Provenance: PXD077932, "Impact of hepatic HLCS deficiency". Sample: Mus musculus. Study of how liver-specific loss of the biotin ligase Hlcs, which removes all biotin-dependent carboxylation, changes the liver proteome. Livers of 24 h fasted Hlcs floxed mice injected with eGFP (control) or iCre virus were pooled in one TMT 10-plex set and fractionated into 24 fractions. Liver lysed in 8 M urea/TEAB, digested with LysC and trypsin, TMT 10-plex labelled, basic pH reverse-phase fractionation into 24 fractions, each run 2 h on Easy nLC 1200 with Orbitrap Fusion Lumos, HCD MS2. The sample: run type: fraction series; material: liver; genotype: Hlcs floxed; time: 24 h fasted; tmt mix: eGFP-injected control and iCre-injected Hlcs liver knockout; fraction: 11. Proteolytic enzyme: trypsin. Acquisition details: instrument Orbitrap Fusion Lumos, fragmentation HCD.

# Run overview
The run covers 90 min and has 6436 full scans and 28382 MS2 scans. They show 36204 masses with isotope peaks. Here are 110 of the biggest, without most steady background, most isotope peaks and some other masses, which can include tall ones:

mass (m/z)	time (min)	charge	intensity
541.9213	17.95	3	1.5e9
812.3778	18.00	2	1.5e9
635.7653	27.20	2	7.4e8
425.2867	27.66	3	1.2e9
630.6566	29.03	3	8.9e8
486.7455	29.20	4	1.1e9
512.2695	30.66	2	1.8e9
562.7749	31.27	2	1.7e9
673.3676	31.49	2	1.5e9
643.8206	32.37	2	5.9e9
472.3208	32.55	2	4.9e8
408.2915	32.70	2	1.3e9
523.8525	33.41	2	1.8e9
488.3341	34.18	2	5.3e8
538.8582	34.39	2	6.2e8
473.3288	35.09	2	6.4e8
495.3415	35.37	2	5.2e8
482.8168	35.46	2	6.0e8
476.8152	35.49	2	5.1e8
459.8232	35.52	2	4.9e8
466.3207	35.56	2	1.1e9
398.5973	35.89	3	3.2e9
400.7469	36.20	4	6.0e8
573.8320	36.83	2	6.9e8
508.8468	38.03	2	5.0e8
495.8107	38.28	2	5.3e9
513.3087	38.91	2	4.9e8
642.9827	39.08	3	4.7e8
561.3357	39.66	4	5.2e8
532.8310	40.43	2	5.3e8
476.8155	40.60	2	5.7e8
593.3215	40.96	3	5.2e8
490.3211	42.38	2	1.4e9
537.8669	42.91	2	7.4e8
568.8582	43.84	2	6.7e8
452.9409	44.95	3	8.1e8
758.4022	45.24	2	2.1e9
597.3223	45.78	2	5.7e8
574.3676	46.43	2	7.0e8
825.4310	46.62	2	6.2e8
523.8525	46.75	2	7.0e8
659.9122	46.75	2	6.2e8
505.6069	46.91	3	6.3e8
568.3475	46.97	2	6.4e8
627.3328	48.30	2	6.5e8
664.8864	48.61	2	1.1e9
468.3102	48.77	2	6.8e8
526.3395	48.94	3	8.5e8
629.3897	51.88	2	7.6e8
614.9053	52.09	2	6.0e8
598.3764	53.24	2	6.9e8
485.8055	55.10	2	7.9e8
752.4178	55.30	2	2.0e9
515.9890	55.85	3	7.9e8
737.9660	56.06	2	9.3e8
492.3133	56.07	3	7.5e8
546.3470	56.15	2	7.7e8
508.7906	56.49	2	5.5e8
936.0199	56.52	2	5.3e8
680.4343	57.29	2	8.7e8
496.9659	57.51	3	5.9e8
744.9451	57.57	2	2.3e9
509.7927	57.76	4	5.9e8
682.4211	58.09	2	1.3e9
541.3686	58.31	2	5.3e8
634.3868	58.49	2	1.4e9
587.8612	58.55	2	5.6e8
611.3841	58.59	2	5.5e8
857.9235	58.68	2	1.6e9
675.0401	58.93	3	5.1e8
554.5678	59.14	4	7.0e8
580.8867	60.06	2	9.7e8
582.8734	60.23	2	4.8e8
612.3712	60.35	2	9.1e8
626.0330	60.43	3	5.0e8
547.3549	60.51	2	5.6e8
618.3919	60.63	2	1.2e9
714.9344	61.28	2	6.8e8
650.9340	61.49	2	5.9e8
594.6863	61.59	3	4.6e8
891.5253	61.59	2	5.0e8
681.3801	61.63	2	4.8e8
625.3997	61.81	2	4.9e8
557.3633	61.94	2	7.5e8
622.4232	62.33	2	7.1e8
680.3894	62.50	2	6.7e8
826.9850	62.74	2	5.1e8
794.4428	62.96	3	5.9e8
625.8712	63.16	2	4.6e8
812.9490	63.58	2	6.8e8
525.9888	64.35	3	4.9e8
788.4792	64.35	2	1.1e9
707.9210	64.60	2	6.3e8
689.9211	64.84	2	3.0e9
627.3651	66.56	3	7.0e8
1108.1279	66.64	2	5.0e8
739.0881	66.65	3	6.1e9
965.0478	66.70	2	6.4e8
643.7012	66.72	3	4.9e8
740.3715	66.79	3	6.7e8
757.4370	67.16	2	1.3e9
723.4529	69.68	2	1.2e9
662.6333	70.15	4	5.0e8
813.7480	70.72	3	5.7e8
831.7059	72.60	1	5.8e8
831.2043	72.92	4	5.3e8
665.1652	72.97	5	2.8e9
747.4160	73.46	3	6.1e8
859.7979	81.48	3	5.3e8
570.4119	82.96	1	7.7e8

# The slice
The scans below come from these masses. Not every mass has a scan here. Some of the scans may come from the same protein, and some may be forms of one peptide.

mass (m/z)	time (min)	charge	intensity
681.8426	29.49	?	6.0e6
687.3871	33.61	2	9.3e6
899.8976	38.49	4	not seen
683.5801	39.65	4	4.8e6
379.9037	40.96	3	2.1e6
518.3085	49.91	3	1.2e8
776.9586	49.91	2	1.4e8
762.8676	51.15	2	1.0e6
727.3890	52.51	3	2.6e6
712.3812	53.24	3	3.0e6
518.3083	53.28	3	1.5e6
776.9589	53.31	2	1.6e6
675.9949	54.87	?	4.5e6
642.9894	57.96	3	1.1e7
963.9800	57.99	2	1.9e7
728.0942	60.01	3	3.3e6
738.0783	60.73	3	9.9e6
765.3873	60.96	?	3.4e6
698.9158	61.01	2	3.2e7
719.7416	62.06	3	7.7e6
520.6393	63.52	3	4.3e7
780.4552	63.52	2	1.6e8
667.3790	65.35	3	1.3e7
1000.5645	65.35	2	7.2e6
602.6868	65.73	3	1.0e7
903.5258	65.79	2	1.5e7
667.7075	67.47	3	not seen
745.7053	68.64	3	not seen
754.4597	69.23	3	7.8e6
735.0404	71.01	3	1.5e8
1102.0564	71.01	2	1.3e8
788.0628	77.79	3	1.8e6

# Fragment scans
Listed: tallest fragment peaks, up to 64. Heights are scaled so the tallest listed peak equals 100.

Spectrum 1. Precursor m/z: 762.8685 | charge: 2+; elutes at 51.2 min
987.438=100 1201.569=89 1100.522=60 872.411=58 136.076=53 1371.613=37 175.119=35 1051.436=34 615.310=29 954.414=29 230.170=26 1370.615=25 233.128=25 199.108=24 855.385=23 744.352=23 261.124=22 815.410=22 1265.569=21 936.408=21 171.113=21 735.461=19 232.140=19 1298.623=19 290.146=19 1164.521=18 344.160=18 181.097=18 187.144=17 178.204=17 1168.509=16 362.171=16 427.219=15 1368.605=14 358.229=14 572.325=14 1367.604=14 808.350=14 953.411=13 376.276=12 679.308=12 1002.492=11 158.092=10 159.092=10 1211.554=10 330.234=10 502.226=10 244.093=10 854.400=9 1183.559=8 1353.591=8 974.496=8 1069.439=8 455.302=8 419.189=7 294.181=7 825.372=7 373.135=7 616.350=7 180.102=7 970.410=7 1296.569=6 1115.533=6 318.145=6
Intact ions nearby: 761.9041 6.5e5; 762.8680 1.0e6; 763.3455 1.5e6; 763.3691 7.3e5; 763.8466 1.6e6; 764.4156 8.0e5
Labelled peaks: 136.076 imm Y, 158.092 y1-NH3, 159.092 imm W, 175.119 y1, 230.170 whole tag, 232.140 y2, 330.234 a1, 344.160 y3-NH3, 358.229 b1, 572.325 b3, 815.410 b5, 953.411 y7
What it could be:
1. (tmt)-QVDENWYEGR | high
Protein: Sorbin and SH3 domain-containing protein 1 (Sorbs1, Q62417)

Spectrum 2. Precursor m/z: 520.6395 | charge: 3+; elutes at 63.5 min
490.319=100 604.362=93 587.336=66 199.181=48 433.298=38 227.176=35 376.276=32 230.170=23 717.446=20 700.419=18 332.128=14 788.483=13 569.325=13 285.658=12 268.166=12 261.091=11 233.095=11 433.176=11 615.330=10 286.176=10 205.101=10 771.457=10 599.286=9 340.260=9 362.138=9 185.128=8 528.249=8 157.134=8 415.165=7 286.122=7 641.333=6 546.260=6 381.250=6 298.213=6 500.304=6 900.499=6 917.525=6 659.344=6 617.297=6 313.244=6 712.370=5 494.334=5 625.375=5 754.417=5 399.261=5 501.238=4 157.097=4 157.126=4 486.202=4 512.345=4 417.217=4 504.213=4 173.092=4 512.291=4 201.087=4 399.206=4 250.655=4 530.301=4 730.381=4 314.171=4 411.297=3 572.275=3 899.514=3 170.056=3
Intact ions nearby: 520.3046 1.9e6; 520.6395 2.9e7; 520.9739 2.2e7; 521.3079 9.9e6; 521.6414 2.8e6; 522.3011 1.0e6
Labelled peaks: 157.134 internal LA-CO, 173.092 internal AT, 185.128 internal LA, 199.181 a2, 201.087 internal EA, 205.101 internal TM-CO, 227.176 b2, 230.170 whole tag, 233.095 internal TM, 261.091 internal ME, 268.166 internal LAT-H2O, 286.176 internal LAT, 298.213 internal LLA, 314.171 internal EAL, 332.128 internal MEA, 340.260 b3, 362.138 internal TME, 376.276 y1, 399.261 internal LLAT, 411.297 b4, 417.217 internal LATM, 433.176 internal ATME, 433.298 y2, 490.319 y3, 494.334 b5-H2O, 512.345 b5, 587.336 y4-NH3, 604.362 y4, 625.375 b6-H2O, 700.419 y5-NH3, 717.446 y5, 754.417 b7-H2O, 771.457 y6-NH3, 788.483 y6, 899.514 y7-H2O, 900.499 y7-NH3, 917.525 y7
What it could be:
1. LLLATMEALNGGK(tmt) | high
Protein: Aldehyde dehydrogenase 1A1 (Aldh1a1, P24549)

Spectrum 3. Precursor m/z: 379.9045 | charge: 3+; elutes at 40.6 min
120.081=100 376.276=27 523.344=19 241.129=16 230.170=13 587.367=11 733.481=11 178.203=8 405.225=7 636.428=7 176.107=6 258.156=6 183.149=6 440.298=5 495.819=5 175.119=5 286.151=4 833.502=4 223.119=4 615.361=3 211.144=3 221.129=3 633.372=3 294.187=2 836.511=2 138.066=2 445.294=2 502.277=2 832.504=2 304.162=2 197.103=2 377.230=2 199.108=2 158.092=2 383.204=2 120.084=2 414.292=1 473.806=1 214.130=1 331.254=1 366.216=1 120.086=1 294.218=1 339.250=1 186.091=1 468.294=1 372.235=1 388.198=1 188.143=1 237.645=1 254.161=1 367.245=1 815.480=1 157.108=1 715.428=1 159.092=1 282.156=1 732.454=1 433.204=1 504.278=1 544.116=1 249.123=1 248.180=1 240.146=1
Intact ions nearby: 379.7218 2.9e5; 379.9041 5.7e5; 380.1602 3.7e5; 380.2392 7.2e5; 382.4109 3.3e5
Labelled peaks: 120.081 imm F, 183.149 internal PL-CO, 211.144 internal PL, 221.129 a2, 230.170 whole tag, 240.146 internal TR-H2O, 249.123 b2, 254.161 internal RP, 258.156 internal TR, 367.245 y4²⁺, 376.276 y1, 377.230 a3, 388.198 b3-NH3, 405.225 b3, 445.294 y5²⁺, 468.294 internal TRPL, 495.819 y6²⁺, 502.277 b4, 523.344 y2, 587.367 a5, 615.361 b5, 636.428 y3, 733.481 y4
What it could be:
1. FTRPLFK(tmt) | high
Protein: Leukotriene A-4 hydrolase (Lta4h, P24527)

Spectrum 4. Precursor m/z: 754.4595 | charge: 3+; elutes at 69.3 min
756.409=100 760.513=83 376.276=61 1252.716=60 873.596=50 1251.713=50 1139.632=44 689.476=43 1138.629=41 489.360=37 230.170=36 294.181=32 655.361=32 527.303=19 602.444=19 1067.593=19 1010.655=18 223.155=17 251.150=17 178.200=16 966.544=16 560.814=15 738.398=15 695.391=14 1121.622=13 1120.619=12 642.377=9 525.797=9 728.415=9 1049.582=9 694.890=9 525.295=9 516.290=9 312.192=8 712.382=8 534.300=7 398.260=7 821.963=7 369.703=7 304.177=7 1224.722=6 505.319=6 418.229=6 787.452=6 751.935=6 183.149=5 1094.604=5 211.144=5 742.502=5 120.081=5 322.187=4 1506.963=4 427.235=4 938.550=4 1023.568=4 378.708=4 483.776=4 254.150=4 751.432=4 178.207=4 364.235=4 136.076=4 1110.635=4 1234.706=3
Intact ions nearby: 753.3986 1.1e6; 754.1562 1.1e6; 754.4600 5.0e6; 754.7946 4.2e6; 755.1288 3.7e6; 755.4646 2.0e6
Labelled peaks: 183.149 internal PL-CO, 211.144 internal PL, 223.155 internal LH-CO, 230.170 whole tag, 251.150 internal LH, 294.181 internal TPL-H2O, 312.192 internal TPL, 322.187 internal ALH, 364.235 internal LHL, 376.276 y1, 398.260 b2, 489.360 y2, 527.303 b3, 602.444 y3, 655.361 b4, 689.476 y4, 694.890 b11²⁺, 695.391 b11²⁺+i, 728.415 a5, 738.398 b5-H2O, 742.502 y5-H2O, 751.432 b12²⁺, 751.935 b12²⁺+i, 756.409 b5, 760.513 y5, 873.596 y6, 938.550 a7, 966.544 b7, 1010.655 y7, 1049.582 b8-H2O, 1067.593 b8, 1110.635 a9, 1120.619 b9-H2O, 1121.622 b9-H2O+i, 1138.629 b9, 1139.632 b9+i, 1251.713 b10, 1252.716 b10+i
What it could be:
1. (tmt)-PAEQTPLTALHLASLIK(tmt) | high
Protein: Aldehyde dehydrogenase 1A1 (Aldh1a1, P24549)

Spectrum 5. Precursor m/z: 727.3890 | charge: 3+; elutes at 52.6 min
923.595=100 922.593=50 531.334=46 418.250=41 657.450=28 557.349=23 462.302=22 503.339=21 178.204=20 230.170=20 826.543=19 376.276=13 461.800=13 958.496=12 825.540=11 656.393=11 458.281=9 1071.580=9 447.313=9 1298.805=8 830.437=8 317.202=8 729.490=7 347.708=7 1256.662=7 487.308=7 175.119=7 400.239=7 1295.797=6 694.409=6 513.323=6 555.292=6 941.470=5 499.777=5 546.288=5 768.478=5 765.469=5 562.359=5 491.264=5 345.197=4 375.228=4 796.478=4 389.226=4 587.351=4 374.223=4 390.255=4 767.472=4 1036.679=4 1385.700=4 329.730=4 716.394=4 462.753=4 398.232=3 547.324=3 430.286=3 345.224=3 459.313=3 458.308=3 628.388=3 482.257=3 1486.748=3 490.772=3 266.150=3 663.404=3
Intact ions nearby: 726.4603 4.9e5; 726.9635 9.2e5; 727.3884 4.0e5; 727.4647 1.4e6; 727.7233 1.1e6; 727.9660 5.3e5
Labelled peaks: 175.119 y1, 230.170 whole tag, 317.202 a1, 345.197 b1, 345.224 y3, 347.708 b4²⁺, 389.226 b5-H2O²⁺, 398.232 b5²⁺, 430.286 a2, 458.281 b2, 458.308 y4, 462.753 b6²⁺, 482.257 b7-H2O²⁺, 491.264 b7²⁺, 546.288 b8-H2O²⁺, 555.292 b8²⁺, 557.349 b3, 587.351 y5, 694.409 b4, 716.394 y6, 830.437 y7, 941.470 y8-NH3, 958.496 y8, 1071.580 y9, 1256.662 y11, 1385.700 y12, 1486.748 y13
What it could be:
1. (tmt)-DLVHTEGQLQNEEIVAR | high
Protein: Intraflagellar transport protein 25 homolog (Ift25, Q9D6H2)

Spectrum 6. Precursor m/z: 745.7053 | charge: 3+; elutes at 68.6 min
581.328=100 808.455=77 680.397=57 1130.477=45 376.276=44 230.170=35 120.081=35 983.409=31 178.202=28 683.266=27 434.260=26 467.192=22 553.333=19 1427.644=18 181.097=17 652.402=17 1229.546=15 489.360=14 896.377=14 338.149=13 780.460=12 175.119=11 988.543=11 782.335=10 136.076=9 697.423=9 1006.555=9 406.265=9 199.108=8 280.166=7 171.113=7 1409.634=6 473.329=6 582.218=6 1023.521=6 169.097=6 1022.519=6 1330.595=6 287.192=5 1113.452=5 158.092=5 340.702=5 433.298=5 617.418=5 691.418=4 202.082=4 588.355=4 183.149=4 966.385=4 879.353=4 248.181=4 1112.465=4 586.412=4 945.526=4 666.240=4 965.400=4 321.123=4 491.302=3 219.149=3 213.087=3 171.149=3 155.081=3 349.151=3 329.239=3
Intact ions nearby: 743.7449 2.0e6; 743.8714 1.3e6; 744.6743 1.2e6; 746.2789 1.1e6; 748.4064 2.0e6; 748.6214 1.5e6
Labelled peaks: 120.081 imm F, 158.092 y1-NH3, 171.113 internal PT-CO, 175.119 y1, 181.097 internal PT-H2O, 199.108 internal PT, 202.082 internal SN, 230.170 whole tag, 287.192 b1, 321.123 y2-NH3, 338.149 y2, 349.151 internal FSN, 406.265 a2, 434.260 b2, 467.192 y3, 553.333 a3, 581.328 b3, 582.218 y4, 652.402 a4, 666.240 y5-NH3, 680.397 b4, 683.266 y5, 780.460 a5, 782.335 y6, 808.455 b5, 879.353 y7-NH3, 896.377 y7, 965.400 y8-H2O, 966.385 y8-NH3, 983.409 y8, 988.543 b7-H2O, 1006.555 b7, 1112.465 y9-H2O, 1113.452 y9-NH3, 1130.477 y9, 1229.546 y10, 1330.595 y11, 1409.634 y12-H2O, 1427.644 y12
What it could be:
1. (tmt)-GFFVQPTVFSNVTDEM(diox)R | fairly high
Protein: Aldehyde dehydrogenase 1A1 (Aldh1a1, P24549) (or a close relative)

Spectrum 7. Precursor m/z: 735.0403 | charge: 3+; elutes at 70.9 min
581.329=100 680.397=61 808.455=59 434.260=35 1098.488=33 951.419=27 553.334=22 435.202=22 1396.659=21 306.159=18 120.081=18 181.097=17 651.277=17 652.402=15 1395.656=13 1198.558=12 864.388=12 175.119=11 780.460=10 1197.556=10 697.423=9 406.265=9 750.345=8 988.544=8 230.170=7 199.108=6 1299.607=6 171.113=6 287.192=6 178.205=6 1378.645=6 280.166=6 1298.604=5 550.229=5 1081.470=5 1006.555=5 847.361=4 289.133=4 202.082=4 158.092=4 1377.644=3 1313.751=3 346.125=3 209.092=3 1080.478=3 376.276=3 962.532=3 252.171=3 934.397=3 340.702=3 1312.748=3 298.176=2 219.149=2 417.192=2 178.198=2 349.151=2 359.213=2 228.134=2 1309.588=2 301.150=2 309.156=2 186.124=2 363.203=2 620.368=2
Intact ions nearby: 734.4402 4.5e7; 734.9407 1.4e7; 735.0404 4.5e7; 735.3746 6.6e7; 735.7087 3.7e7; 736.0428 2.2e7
Compared with scan 6, this peptide measures about 31.99 Da lighter. Recurring here: scan 6's b1, b2, b3, b4, b5, b7 and y1. Moved by the same mass: scan 6's y2 to 306.159, y3 to 435.202, y4 to 550.229, y5 to 651.277, y6 to 750.345.
Labelled peaks: 120.081 imm F, 158.092 y1-NH3, 171.113 internal PT-CO, 175.119 y1, 181.097 internal PT-H2O, 199.108 internal PT, 202.082 internal SN, 228.134 internal VQ, 230.170 whole tag, 280.166 internal PTV-H2O, 287.192 b1, 289.133 y2-NH3, 298.176 internal PTV, 301.150 internal SNV, 306.159 y2, 346.125 internal TDE, 349.151 internal FSN, 406.265 a2, 417.192 y3-H2O, 434.260 b2, 435.202 y3, 550.229 y4, 553.334 a3, 581.329 b3, 651.277 y5, 652.402 a4, 680.397 b4, 750.345 y6, 780.460 a5, 808.455 b5, 847.361 y7-NH3, 864.388 y7, 934.397 y8-NH3, 951.419 y8, 988.544 b7-H2O, 1006.555 b7, 1080.478 y9-H2O, 1081.470 y9-NH3, 1098.488 y9, 1197.556 y10, 1198.558 y10+i, 1298.604 y11, 1299.607 y11+i, 1377.644 y12-H2O, 1378.645 y12-H2O+i, 1395.656 y12, 1396.659 y12+i
What it could be:
1. (tmt)-GFFVQPTVFSNVTDEMR | high
Protein: Aldehyde dehydrogenase 1A1 (Aldh1a1, P24549) (or a close relative)

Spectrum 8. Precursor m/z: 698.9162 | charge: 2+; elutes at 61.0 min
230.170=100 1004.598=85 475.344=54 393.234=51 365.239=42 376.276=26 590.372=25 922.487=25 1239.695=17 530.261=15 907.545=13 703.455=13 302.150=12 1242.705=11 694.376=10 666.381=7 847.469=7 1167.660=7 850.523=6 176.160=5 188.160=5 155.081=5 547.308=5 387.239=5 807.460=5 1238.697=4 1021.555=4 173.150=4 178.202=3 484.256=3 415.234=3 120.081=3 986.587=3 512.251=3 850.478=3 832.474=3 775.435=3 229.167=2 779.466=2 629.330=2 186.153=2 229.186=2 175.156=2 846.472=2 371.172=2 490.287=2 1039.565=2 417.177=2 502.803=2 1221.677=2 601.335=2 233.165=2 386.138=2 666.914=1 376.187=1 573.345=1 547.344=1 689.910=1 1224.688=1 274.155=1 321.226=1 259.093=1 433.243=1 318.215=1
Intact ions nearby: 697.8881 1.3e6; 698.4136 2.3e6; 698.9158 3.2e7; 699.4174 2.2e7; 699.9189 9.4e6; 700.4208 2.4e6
Labelled peaks: 120.081 imm F, 155.081 internal PG, 230.170 whole tag, 302.150 internal PGF, 365.239 a1, 376.187 internal FID, 376.276 y1, 393.234 b1, 415.234 internal PGFI, 475.344 y2, 490.287 b2, 502.803 y7²⁺, 530.261 internal PGFID, 547.308 b3, 573.345 y3-NH3, 590.372 y3, 629.330 internal PGFIDV, 666.381 a4, 689.910 parent-H2O²⁺, 694.376 b4, 703.455 y4, 779.466 a5, 807.460 b5, 850.523 y5, 907.545 y6, 922.487 b6, 986.587 y7-H2O, 1004.598 y7, 1021.555 b7
What it could be:
1. (tmt)-YPGFIDVK(tmt) | high
Protein: Arylacetamide deacetylase (Aadac, Q99PG0)

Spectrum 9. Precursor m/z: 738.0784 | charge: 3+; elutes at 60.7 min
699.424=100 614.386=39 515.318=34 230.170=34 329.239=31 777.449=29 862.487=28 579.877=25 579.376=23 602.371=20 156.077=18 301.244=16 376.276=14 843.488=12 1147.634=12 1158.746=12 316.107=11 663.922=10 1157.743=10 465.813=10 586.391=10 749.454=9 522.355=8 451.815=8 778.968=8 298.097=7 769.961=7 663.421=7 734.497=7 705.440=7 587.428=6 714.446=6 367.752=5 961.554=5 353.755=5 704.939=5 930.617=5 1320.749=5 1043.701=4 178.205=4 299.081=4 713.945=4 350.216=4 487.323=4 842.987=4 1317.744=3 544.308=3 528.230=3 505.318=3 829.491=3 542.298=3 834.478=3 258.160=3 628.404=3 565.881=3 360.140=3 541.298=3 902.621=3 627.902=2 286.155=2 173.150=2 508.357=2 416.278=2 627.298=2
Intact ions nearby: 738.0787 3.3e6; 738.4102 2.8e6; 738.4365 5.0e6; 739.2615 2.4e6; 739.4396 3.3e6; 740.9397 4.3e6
Labelled peaks: 156.077 y1, 230.170 whole tag, 298.097 y2-H2O, 316.107 y2, 360.140 internal TEE, 367.752 b2²⁺, 416.278 b3²⁺, 465.813 b4²⁺, 522.355 b5²⁺, 528.230 internal PATEE, 579.376 b6²⁺, 579.877 b6²⁺+i, 587.428 b1, 627.298 internal PATEEV, 627.902 b7²⁺, 628.404 b7²⁺+i, 663.421 b8²⁺, 663.922 b8²⁺+i, 704.939 b9-H2O²⁺, 705.440 b9-H2O²⁺+i, 713.945 b9²⁺, 714.446 b9²⁺+i, 734.497 b2, 834.478 b11-NH3²⁺, 842.987 b11²⁺, 902.621 a4, 930.617 b4, 1043.701 b5, 1157.743 b6, 1158.746 b6+i
What it could be:
1. (tmt)-K(tmt)FPVLNPATEEVIC(cam)H | high
Protein: Aldehyde dehydrogenase 1A1 (Aldh1a1, P24549) (or a close relative)

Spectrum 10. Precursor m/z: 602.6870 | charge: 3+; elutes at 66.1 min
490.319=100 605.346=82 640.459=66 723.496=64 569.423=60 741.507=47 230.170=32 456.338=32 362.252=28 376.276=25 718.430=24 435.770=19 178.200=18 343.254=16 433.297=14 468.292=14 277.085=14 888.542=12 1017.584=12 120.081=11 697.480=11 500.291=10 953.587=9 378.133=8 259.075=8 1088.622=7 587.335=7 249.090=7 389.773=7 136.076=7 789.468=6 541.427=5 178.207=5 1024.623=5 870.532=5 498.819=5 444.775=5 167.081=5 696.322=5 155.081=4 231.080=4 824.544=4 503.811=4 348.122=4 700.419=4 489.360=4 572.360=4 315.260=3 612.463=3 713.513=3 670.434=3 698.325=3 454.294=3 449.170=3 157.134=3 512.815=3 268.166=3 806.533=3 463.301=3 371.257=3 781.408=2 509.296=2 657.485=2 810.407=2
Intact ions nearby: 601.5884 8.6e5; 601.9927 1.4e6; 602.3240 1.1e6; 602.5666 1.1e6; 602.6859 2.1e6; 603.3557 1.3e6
Against scan 2, this peptide measures about 246.14 Da heavier. Recurring here: that scan's y1, y2 and y3.
Labelled peaks: 230.170 whole tag, 231.080 internal TM(ox)-H2O, 249.090 internal TM(ox), 259.075 internal M(ox)E-H2O, 277.085 internal M(ox)E, 315.260 a1, 343.254 b1, 348.122 internal M(ox)EA, 376.276 y1, 378.133 internal TM(ox)E, 433.297 y2, 449.170 internal ATM(ox)E, 456.338 b2, 490.319 y3, 541.427 a3, 569.423 b3, 587.335 y4-H2O, 605.346 y4, 612.463 a4, 640.459 b4, 713.513 a5, 718.430 y5, 723.496 b5-H2O, 741.507 b5, 789.468 y6, 824.544 b6-CH4SO, 870.532 b6-H2O, 888.542 b6, 953.587 b7-CH4SO, 1017.584 b7, 1024.623 b8-CH4SO, 1088.622 b8
What it could be:
1. (tmt)-LLLATM(ox)EALN(deam)GGK(tmt) | high
Protein: Aldehyde dehydrogenase 1A1 (Aldh1a1, P24549)

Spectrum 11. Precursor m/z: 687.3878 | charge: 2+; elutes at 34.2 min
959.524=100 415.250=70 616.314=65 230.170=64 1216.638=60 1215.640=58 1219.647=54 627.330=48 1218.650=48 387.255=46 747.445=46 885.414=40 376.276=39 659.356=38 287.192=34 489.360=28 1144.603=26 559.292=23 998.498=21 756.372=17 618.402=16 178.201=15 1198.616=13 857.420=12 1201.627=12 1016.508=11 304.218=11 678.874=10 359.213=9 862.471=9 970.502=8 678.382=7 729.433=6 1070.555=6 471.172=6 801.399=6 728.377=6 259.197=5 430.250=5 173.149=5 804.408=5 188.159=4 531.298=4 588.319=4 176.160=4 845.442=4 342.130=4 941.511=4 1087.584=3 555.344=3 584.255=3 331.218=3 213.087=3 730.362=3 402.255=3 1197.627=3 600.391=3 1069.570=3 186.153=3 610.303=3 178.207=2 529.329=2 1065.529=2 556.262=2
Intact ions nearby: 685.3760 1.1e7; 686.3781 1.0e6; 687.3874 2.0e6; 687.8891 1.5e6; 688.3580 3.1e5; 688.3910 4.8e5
Labelled peaks: 213.087 internal PD, 230.170 whole tag, 259.197 a1, 287.192 b1, 342.130 internal PDE, 376.276 y1, 387.255 a2, 415.250 b2, 471.172 internal PDEE, 489.360 y2, 584.255 internal PDEEL, 600.391 y3-H2O, 610.303 b4-NH3, 618.402 y3, 627.330 b4, 678.382 parent-H2O²⁺, 678.874 parent-NH3²⁺, 728.377 a5, 729.433 y4-H2O, 747.445 y4, 756.372 b5, 845.442 y5-NH3, 857.420 a6, 862.471 y5, 885.414 b6, 941.511 y6-H2O, 959.524 y6, 970.502 a7, 998.498 b7, 1069.570 y7-H2O, 1070.555 y7-NH3, 1087.584 y7
What it could be:
1. (tmt)-GQPDEELK(tmt) | fairly high

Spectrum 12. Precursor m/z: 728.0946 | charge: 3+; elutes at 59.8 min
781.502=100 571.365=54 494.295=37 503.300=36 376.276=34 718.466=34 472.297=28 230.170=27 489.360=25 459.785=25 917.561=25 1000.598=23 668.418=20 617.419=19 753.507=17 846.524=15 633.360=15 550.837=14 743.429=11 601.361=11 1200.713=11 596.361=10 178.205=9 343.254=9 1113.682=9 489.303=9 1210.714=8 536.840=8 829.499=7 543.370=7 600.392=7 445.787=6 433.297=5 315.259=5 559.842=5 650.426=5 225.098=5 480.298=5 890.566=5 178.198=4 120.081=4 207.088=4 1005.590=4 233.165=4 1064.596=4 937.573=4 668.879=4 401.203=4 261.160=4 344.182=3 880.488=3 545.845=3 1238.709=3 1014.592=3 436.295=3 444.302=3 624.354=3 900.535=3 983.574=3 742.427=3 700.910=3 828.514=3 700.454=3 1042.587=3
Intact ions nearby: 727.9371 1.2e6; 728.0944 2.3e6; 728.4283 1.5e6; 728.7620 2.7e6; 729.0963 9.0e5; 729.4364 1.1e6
Labelled peaks: 207.088 internal HS-H2O, 225.098 internal HS, 230.170 whole tag, 315.259 a1, 343.254 b1, 376.276 y1, 444.302 a2, 459.785 b6²⁺, 472.297 b2, 489.360 y2, 494.295 b7-H2O²⁺, 503.300 b7²⁺, 543.370 a3, 550.837 b8-H2O²⁺, 559.842 b8²⁺, 571.365 b3, 600.392 y3-NH3, 617.419 y3, 624.354 b9-H2O²⁺, 633.360 b9²⁺, 668.418 b4, 668.879 b10²⁺, 700.454 y4-H2O, 718.466 y4, 753.507 a5, 781.502 b5, 828.514 y5-H2O, 829.499 y5-NH3, 846.524 y5, 917.561 y6, 1000.598 y7-CH4SO, 1005.590 b7, 1064.596 y7, 1113.682 y8-CH4SO, 1200.713 y9-CH4SO
What it could be:
1. (tmt)-IEVPLHSLM(ox)AQTQLK(tmt) | high
Protein: Heat shock protein 105 kDa (Hsph1, Q61699)

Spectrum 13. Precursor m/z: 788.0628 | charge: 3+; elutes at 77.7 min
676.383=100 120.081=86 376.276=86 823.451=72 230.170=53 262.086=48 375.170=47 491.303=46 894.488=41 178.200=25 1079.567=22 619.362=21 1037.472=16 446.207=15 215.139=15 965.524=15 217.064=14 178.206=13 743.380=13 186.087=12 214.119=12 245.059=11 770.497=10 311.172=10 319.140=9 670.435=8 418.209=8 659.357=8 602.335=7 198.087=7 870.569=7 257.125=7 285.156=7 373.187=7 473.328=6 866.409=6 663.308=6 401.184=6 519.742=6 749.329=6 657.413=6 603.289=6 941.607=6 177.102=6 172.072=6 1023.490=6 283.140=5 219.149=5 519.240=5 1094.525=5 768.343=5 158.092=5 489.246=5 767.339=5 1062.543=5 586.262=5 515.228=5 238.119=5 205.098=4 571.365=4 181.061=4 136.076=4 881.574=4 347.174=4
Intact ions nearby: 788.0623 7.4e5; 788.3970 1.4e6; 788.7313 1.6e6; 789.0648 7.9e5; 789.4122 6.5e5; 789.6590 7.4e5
Labelled peaks: 120.081 imm F, 158.092 internal NA-CO, 172.072 internal NG, 177.102 internal GF-CO, 186.087 internal NA, 198.087 b2-CH4SO, 205.098 internal GF, 214.119 internal VN, 230.170 whole tag, 245.059 b2-NH3, 257.125 internal NAA, 262.086 b2, 285.156 internal VNA, 311.172 b3-CH4SO, 319.140 internal NGF, 347.174 a3, 375.170 b3, 376.276 y1, 418.209 a4, 446.207 b4, 491.303 y2, 515.228 b5-H2O, 602.335 y3-NH3, 619.362 y3, 659.357 y4-NH3, 676.383 y4, 749.329 b7-H2O, 767.339 b7, 823.451 y5, 866.409 b8, 894.488 y6, 965.524 y7, 1037.472 b10, 1062.543 y8-NH3, 1079.567 y8
What it could be:
1. M(ox)NLASSFVNGFVNAAFGQDK(tmt) | high
Protein: 26S proteasome non-ATPase regulatory subunit 2 (Psmd2, Q8VDM4)

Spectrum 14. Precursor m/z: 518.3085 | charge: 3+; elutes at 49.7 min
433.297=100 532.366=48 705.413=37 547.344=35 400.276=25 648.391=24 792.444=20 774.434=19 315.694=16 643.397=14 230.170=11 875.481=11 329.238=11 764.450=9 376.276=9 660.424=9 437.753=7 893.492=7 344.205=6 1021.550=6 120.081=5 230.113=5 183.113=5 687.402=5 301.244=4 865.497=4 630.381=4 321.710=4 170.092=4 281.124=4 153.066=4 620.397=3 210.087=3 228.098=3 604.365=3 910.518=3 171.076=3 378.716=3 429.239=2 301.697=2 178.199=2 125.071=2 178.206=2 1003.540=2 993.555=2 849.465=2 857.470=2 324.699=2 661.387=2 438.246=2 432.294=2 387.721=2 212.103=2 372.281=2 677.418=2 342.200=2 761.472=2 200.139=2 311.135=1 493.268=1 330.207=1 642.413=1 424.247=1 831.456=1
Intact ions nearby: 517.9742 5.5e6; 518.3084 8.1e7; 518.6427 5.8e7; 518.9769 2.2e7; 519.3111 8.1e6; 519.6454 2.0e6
Labelled peaks: 120.081 imm F, 212.103 internal TQ-H2O, 230.113 internal TQ, 230.170 whole tag, 301.244 a1, 329.238 b1, 372.281 a2, 376.276 y1, 400.276 b2, 433.297 y2, 532.366 y3, 547.344 b3, 620.397 a4, 630.381 b4-H2O, 642.413 y4-H2O, 643.397 y4-NH3, 648.391 b4, 660.424 y4, 677.418 a5, 687.402 b5-H2O, 705.413 b5, 761.472 y5, 764.450 a6, 774.434 b6-H2O, 792.444 b6, 865.497 a7, 875.481 b7-H2O, 893.492 b7, 993.555 a8, 1003.540 b8-H2O, 1021.550 b8
What it could be:
1. (tmt)-VAFTGSTQVGK(tmt) | high
Protein: Aldehyde dehydrogenase 1A1 (Aldh1a1, P24549)

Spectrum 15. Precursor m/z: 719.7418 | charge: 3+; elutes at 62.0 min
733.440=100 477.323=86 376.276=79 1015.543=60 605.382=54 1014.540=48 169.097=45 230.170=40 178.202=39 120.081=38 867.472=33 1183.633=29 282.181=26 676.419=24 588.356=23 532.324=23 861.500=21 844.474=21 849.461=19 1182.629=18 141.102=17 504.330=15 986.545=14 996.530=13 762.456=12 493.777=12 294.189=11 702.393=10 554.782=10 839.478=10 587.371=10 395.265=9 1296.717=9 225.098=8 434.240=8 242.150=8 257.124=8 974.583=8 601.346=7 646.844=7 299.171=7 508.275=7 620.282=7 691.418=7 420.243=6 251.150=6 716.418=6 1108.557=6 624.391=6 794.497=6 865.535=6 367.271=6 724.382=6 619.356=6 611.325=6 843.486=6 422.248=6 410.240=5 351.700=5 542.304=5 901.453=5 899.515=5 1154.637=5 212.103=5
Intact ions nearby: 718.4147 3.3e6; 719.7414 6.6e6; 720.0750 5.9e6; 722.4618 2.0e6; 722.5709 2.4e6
Labelled peaks: 120.081 imm F, 230.170 whole tag, 242.150 internal GLA, 376.276 y1, 477.323 y2, 554.782 b8²⁺, 611.325 b9²⁺, 624.391 y3, 646.844 b10²⁺, 794.497 y5, 865.535 y6, 1108.557 b8
What it could be:
1. (tmt)-RAN(deam)NTTYGLAAGLFTK(tmt) | low
2. (tmt)-RANN(deam)TTYGLAAGLFTK(tmt) | very low
Protein: Aldehyde dehydrogenase 1A1 (Aldh1a1, P24549), if the peptide is right

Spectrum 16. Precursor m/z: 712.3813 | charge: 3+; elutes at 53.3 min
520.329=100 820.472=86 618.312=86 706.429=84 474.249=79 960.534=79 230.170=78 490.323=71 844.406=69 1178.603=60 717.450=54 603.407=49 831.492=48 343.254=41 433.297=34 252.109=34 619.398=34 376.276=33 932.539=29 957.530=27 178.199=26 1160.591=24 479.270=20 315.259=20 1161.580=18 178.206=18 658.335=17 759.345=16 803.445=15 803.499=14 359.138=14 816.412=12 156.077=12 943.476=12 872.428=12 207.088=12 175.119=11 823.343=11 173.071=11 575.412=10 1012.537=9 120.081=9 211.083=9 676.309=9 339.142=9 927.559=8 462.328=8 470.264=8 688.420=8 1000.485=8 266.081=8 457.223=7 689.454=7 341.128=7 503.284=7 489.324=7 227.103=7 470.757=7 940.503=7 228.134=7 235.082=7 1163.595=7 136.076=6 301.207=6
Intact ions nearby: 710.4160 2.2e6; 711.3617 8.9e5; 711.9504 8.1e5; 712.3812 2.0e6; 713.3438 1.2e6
Labelled peaks: 120.081 imm F, 228.134 internal IN, 230.170 whole tag, 252.109 internal HN, 315.259 a1, 339.142 internal HNS, 343.254 b1, 376.276 y1, 433.297 y2, 462.328 a2, 470.264 y7-H2O²⁺, 470.757 y7-NH3²⁺, 479.270 y7²⁺, 490.323 b2, 520.329 y3, 575.412 a3, 603.407 b3, 619.398 y4, 658.335 b8²⁺, 688.420 y5-H2O, 689.454 a4, 706.429 y5, 717.450 b4, 803.445 y6-NH3, 803.499 a5, 820.472 y6, 831.492 b5, 932.539 a6, 940.503 y7-NH3, 957.530 y7, 960.534 b6, 1160.591 b7-H2O, 1161.580 b7-NH3, 1178.603 b7
What it could be:
1. (tmt)-IFINNEW(diox)HNSVSGK(tmt) | fairly high
Protein: Aldehyde dehydrogenase 1A1 (Aldh1a1, P24549)

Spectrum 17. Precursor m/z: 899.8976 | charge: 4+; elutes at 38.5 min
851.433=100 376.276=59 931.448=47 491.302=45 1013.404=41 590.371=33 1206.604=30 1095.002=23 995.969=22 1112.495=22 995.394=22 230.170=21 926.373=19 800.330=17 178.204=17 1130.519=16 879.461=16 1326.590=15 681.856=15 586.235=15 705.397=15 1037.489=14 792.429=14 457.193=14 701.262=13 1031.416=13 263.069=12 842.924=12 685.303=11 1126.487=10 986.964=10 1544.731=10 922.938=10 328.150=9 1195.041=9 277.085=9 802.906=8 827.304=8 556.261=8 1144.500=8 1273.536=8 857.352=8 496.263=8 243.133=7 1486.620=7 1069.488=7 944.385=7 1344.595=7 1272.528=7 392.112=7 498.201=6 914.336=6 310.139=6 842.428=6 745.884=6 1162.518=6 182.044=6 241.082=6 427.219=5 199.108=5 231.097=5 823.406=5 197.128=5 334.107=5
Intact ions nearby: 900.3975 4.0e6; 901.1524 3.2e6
Labelled peaks: 197.128 b2, 199.108 internal PT, 230.170 whole tag, 231.097 internal TE, 243.133 internal LE, 263.069 internal DM(ox), 277.085 internal M(ox)E, 310.139 internal PTE-H2O, 328.150 internal PTE, 334.107 internal ADM(ox), 376.276 y1, 392.112 internal DM(ox)E, 427.219 b4, 457.193 internal PTEE, 491.302 y2, 496.263 internal PNQR, 556.261 b5, 586.235 internal PTEEE, 590.371 y3, 681.856 y10²⁺, 685.303 b6, 701.262 internal PTEEED, 705.397 y4, 745.884 y11²⁺, 792.429 y5, 800.330 b7, 802.906 y12²⁺, 842.428 y13-H2O²⁺, 842.924 y13-NH3²⁺, 851.433 y13²⁺, 857.352 b8, 879.461 y6, 922.938 y14-NH3²⁺, 926.373 b9-H2O, 931.448 y14²⁺, 944.385 b9, 986.964 y15-H2O²⁺, 995.969 y15²⁺, 1013.404 b10-H2O, 1031.416 b10, 1037.489 y16-CH4SO²⁺, 1069.488 y16²⁺, 1126.487 b11-H2O, 1130.519 y18-CH4SO²⁺, 1144.500 b11, 1162.518 y18²⁺, 1206.604 y9, 1273.536 b12
What it could be:
1. VPTEEEDGSSLEADM(ox)EC(cam)PNQRPTESSDVDK(tmt) | fairly high
2. PVTEEEDGSSLEADM(ox)EC(cam)PNQRPTESSDVDK(tmt) | very low
Protein: Heat shock protein 105 kDa (Hsph1, Q61699)

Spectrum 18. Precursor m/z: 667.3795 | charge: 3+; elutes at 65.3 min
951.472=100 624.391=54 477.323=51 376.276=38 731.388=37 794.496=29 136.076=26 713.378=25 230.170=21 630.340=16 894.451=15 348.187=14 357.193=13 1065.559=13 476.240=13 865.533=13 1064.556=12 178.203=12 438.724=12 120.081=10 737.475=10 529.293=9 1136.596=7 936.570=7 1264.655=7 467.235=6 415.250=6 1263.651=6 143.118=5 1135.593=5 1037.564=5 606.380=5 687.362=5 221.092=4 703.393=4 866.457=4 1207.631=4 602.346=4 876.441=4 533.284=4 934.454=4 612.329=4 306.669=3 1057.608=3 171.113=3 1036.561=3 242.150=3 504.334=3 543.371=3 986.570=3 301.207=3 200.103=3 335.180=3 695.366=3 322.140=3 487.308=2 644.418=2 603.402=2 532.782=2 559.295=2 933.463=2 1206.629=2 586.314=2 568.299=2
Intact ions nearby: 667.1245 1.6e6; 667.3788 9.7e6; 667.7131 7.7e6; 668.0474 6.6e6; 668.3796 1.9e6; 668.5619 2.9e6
Labelled peaks: 120.081 imm F, 136.076 imm Y, 143.118 internal GL-CO, 171.113 internal GL, 200.103 internal AAG, 221.092 internal YG, 230.170 whole tag, 242.150 internal GLA, 301.207 b1, 322.140 internal TYG, 376.276 y1, 415.250 b2, 477.323 y2, 529.293 b3, 602.346 a4, 606.380 y3-H2O, 612.329 b4-H2O, 624.391 y3, 630.340 b4, 703.393 a5, 713.378 b5-H2O, 731.388 b5, 737.475 y4, 794.496 y5, 865.533 y6, 866.457 a6, 876.441 b6-H2O, 894.451 b6, 933.463 b7-H2O, 934.454 b7-NH3, 936.570 y7, 951.472 b7, 1036.561 a8, 1064.556 b8, 1065.559 b8+i, 1135.593 b9, 1136.596 b9+i, 1206.629 b10, 1263.651 b11, 1264.655 b11+i
What it could be:
1. (tmt)-ANNTTYGLAAGLFTK(tmt) | high
Protein: Aldehyde dehydrogenase 1A1 (Aldh1a1, P24549)

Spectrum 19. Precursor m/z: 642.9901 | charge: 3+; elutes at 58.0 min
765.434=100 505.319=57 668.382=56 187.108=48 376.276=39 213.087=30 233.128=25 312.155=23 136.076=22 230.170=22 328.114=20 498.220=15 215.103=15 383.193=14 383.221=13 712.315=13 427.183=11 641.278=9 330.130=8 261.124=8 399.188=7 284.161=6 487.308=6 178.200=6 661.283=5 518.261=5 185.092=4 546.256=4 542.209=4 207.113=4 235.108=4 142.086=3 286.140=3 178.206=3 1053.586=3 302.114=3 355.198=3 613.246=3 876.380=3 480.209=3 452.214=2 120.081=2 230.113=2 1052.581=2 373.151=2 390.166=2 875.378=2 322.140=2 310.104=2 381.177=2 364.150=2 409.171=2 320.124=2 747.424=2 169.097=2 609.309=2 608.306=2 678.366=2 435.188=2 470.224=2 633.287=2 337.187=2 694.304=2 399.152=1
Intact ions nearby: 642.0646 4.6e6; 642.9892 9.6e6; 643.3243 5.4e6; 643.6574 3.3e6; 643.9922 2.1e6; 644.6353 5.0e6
Labelled peaks: 136.076 imm Y, 185.092 internal DP-CO, 187.108 a2, 207.113 internal AY-CO, 213.087 internal DP, 215.103 b2, 230.170 whole tag, 233.128 internal PY-CO, 235.108 internal AY, 261.124 internal PY, 286.140 internal DVA, 312.155 internal VDP, 322.140 internal AYS, 328.114 internal DPD, 330.130 b3, 376.276 y1, 383.193 internal PDVA, 383.221 y4²⁺, 390.166 internal PYE, 399.188 a4, 409.171 b4-H2O, 427.183 b4, 487.308 y2-H2O, 505.319 y2, 542.209 b5, 546.256 internal PDVAY, 633.287 internal PDVAYS, 641.278 b6, 668.382 y3, 694.304 b7-H2O, 712.315 b7, 747.424 y4-H2O, 765.434 y4, 875.378 b8, 1052.581 y7
What it could be:
1. DVDPDVAYSSIPYEK(tmt) | high
Protein: Leukotriene A-4 hydrolase (Lta4h, P24527)

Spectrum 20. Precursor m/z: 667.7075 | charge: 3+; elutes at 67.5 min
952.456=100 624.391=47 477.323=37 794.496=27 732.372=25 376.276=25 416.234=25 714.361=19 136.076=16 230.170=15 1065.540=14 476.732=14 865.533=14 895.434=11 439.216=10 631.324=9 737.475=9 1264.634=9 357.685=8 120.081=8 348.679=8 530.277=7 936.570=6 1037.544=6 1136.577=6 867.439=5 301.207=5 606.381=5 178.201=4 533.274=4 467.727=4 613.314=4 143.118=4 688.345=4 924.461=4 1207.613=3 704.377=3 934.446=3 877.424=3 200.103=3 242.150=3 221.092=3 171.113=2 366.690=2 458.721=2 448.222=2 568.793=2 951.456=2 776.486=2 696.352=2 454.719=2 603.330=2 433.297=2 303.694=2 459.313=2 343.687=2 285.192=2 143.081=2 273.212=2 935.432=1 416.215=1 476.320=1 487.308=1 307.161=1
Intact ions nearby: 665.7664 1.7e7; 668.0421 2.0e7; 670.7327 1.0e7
Relative to scan 18, the neutral mass is about 0.98 Da heavier. Shared peaks include scan 18's b1, y1, y2, y3, y4, y5, y6 and y7. Shifted by that mass: scan 18's b2 to 416.234, b3 to 530.277, b4 to 631.324, b5 to 732.372, b6 to 895.434.
Labelled peaks: 120.081 imm F, 136.076 imm Y, 143.081 internal AA, 143.118 internal GL-CO, 171.113 internal GL, 200.103 internal AAG, 221.092 internal YG, 230.170 whole tag, 242.150 internal GLA, 273.212 a1, 301.207 b1, 303.694 y3-H2O²⁺, 376.276 y1, 416.234 b2, 459.313 y2-H2O, 477.323 y2, 530.277 b3, 603.330 a4, 606.381 y3-H2O, 613.314 b4-H2O, 624.391 y3, 631.324 b4, 704.377 a5, 714.361 b5-H2O, 732.372 b5, 737.475 y4, 776.486 y5-H2O, 794.496 y5, 865.533 y6, 867.439 a6, 877.424 b6-H2O, 895.434 b6, 924.461 a7, 934.446 b7-H2O, 935.432 b7-NH3, 936.570 y7, 952.456 b7, 1037.544 a8, 1065.540 b8, 1136.577 b9, 1207.613 b10, 1264.634 b11
What it could be:
1. (tmt)-AN(deam)NTTYGLAAGLFTK(tmt) | high
Protein: Aldehyde dehydrogenase 1A1 (Aldh1a1, P24549)

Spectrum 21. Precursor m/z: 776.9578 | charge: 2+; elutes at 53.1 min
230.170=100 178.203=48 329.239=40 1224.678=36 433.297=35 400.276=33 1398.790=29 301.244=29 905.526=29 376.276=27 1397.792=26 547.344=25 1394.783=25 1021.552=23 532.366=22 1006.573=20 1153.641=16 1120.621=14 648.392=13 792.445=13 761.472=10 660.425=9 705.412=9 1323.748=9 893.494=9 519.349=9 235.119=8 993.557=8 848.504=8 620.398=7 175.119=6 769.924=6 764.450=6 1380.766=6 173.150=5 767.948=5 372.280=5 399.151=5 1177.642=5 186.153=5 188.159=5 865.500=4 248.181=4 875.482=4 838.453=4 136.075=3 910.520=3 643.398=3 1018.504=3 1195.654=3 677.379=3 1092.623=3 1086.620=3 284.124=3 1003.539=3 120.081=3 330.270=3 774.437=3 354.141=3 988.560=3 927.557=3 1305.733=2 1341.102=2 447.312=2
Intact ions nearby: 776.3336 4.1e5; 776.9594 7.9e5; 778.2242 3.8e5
Same neutral mass as scan 14, in a different charge state, but 3 min later. The peaks in common include scan 14's b6, b7, b8, y1, y2, y3, y4 and y5.
Labelled peaks: 120.081 imm F, 230.170 whole tag, 301.244 a1, 329.239 b1, 372.280 a2, 376.276 y1, 400.276 b2, 433.297 y2, 519.349 a3, 532.366 y3, 547.344 b3, 620.398 a4, 643.398 y4-NH3, 648.392 b4, 660.425 y4, 705.412 b5, 761.472 y5, 764.450 a6, 767.948 parent-H2O²⁺, 774.437 b6-H2O, 792.445 b6, 848.504 y6, 865.500 a7, 875.482 b7-H2O, 893.494 b7, 905.526 y7, 988.560 y8-H2O, 993.557 a8, 1003.539 b8-H2O, 1006.573 y8, 1021.552 b8, 1092.623 a9, 1120.621 b9, 1153.641 y9, 1177.642 b10, 1224.678 y10
What it could be:
1. (tmt)-VAFTGSTQVGK(tmt) | high
Protein: Aldehyde dehydrogenase 1A1 (Aldh1a1, P24549)

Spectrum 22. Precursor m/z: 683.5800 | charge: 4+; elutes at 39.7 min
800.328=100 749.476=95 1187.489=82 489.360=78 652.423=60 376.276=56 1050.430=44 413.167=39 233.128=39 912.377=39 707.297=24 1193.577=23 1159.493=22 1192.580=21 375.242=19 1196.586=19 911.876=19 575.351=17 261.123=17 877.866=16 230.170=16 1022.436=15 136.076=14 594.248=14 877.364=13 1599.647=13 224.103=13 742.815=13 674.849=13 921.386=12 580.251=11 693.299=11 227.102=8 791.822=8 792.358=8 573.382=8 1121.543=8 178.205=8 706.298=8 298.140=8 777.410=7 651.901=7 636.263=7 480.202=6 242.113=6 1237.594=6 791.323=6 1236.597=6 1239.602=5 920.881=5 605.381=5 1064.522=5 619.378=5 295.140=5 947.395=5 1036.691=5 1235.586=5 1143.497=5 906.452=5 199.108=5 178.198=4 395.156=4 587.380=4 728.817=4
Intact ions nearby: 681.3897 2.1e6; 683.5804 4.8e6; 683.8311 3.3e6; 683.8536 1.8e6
Labelled peaks: 136.076 imm Y, 199.108 internal PE-CO, 224.103 internal PGS-H2O, 227.102 internal PE, 230.170 whole tag, 233.128 internal PY-CO, 242.113 internal PGS, 261.123 internal PY, 298.140 internal PEA, 375.242 y4²⁺, 376.276 y1, 413.167 internal PEAD, 480.202 b3, 489.360 y2, 594.248 b9²⁺, 652.423 y3, 706.298 b5, 707.297 b11²⁺, 742.815 b12²⁺, 749.476 y4, 791.323 b13-H2O²⁺, 791.822 b13-NH3²⁺, 800.328 b13²⁺, 877.364 b15²⁺, 877.866 b15²⁺+i, 911.876 b16-H2O²⁺, 912.377 b16-H2O²⁺+i, 920.881 b16²⁺, 921.386 b7, 947.395 b17-H2O²⁺, 1022.436 a8, 1050.430 b8, 1159.493 a9, 1187.489 b9, 1599.647 b13
What it could be:
1. YC(cam)RPESQEHPEADPGSAAPYLK(tmt) | high
Protein: Signal transducer and activator of transcription 3 (Stat3, P42227)

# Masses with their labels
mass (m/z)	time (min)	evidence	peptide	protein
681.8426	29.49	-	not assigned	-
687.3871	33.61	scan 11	(tmt)-GQPDEELK(tmt)	-
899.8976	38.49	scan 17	VPTEEEDGSSLEADM(ox)EC(cam)PNQRPTESSDVDK(tmt)	Hsph1
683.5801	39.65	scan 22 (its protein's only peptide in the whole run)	YC(cam)RPESQEHPEADPGSAAPYLK(tmt)	Stat3 (rests on one peptide)
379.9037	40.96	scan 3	FTRPLFK(tmt)	Lta4h
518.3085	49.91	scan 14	(tmt)-VAFTGSTQVGK(tmt)	Aldh1a1
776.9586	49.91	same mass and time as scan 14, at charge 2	(tmt)-VAFTGSTQVGK(tmt)	Aldh1a1
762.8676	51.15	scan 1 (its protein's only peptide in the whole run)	(tmt)-QVDENWYEGR	Sorbs1 (rests on one peptide)
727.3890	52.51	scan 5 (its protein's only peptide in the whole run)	(tmt)-DLVHTEGQLQNEEIVAR	Ift25 (rests on one peptide)
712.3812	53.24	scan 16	(tmt)-IFINNEW(diox)HNSVSGK(tmt)	Aldh1a1
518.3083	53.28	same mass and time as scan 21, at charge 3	(tmt)-VAFTGSTQVGK(tmt)	Aldh1a1
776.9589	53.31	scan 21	(tmt)-VAFTGSTQVGK(tmt)	Aldh1a1
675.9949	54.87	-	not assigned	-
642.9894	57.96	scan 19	DVDPDVAYSSIPYEK(tmt)	Lta4h
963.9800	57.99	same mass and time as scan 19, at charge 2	DVDPDVAYSSIPYEK(tmt)	Lta4h
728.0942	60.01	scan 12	(tmt)-IEVPLHSLM(ox)AQTQLK(tmt)	Hsph1
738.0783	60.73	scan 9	(tmt)-K(tmt)FPVLNPATEEVIC(cam)H	Aldh1a1 (or a close relative)
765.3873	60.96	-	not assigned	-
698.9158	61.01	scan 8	(tmt)-YPGFIDVK(tmt)	Aadac
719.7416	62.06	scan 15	(tmt)-RAN(deam)NTTYGLAAGLFTK(tmt) (only a guess)	Aldh1a1, if the peptide is right
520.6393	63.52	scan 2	LLLATMEALNGGK(tmt)	Aldh1a1
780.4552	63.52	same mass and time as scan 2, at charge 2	LLLATMEALNGGK(tmt)	Aldh1a1
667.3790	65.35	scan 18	(tmt)-ANNTTYGLAAGLFTK(tmt)	Aldh1a1
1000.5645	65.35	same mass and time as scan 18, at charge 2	(tmt)-ANNTTYGLAAGLFTK(tmt)	Aldh1a1
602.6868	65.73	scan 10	(tmt)-LLLATM(ox)EALN(deam)GGK(tmt)	Aldh1a1
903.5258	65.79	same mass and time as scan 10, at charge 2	(tmt)-LLLATM(ox)EALN(deam)GGK(tmt)	Aldh1a1
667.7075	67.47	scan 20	(tmt)-AN(deam)NTTYGLAAGLFTK(tmt)	Aldh1a1
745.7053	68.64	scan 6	(tmt)-GFFVQPTVFSNVTDEM(diox)R	Aldh1a1 (or a close relative)
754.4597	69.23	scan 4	(tmt)-PAEQTPLTALHLASLIK(tmt)	Aldh1a1
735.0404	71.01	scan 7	(tmt)-GFFVQPTVFSNVTDEMR	Aldh1a1 (or a close relative)
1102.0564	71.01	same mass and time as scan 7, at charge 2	(tmt)-GFFVQPTVFSNVTDEMR	Aldh1a1 (or a close relative)
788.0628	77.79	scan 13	M(ox)NLASSFVNGFVNAAFGQDK(tmt)	Psmd2

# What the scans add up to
- Scans 2, 4, 6, 7, 9, 10, 14, 16, 18, 20 and 21: 7 peptides of Aldehyde dehydrogenase 1A1 (Aldh1a1, P24549). These scans cover residues 23-51, 101-113, 194-210, 242-252, 379-395 and 421-435 of its 501 residues. 2 of the peptides could also come from a close relative. Scan 15 may belong here too.
- Scans 3 and 19: 2 peptides of Leukotriene A-4 hydrolase (Lta4h, P24527). These scans cover residues 372-386 and 567-573 of its 611 residues.
- Scans 12 and 17: 2 peptides of Heat shock protein 105 kDa (Hsph1, Q61699). These scans cover residues 317-331 and 501-530 of its 858 residues.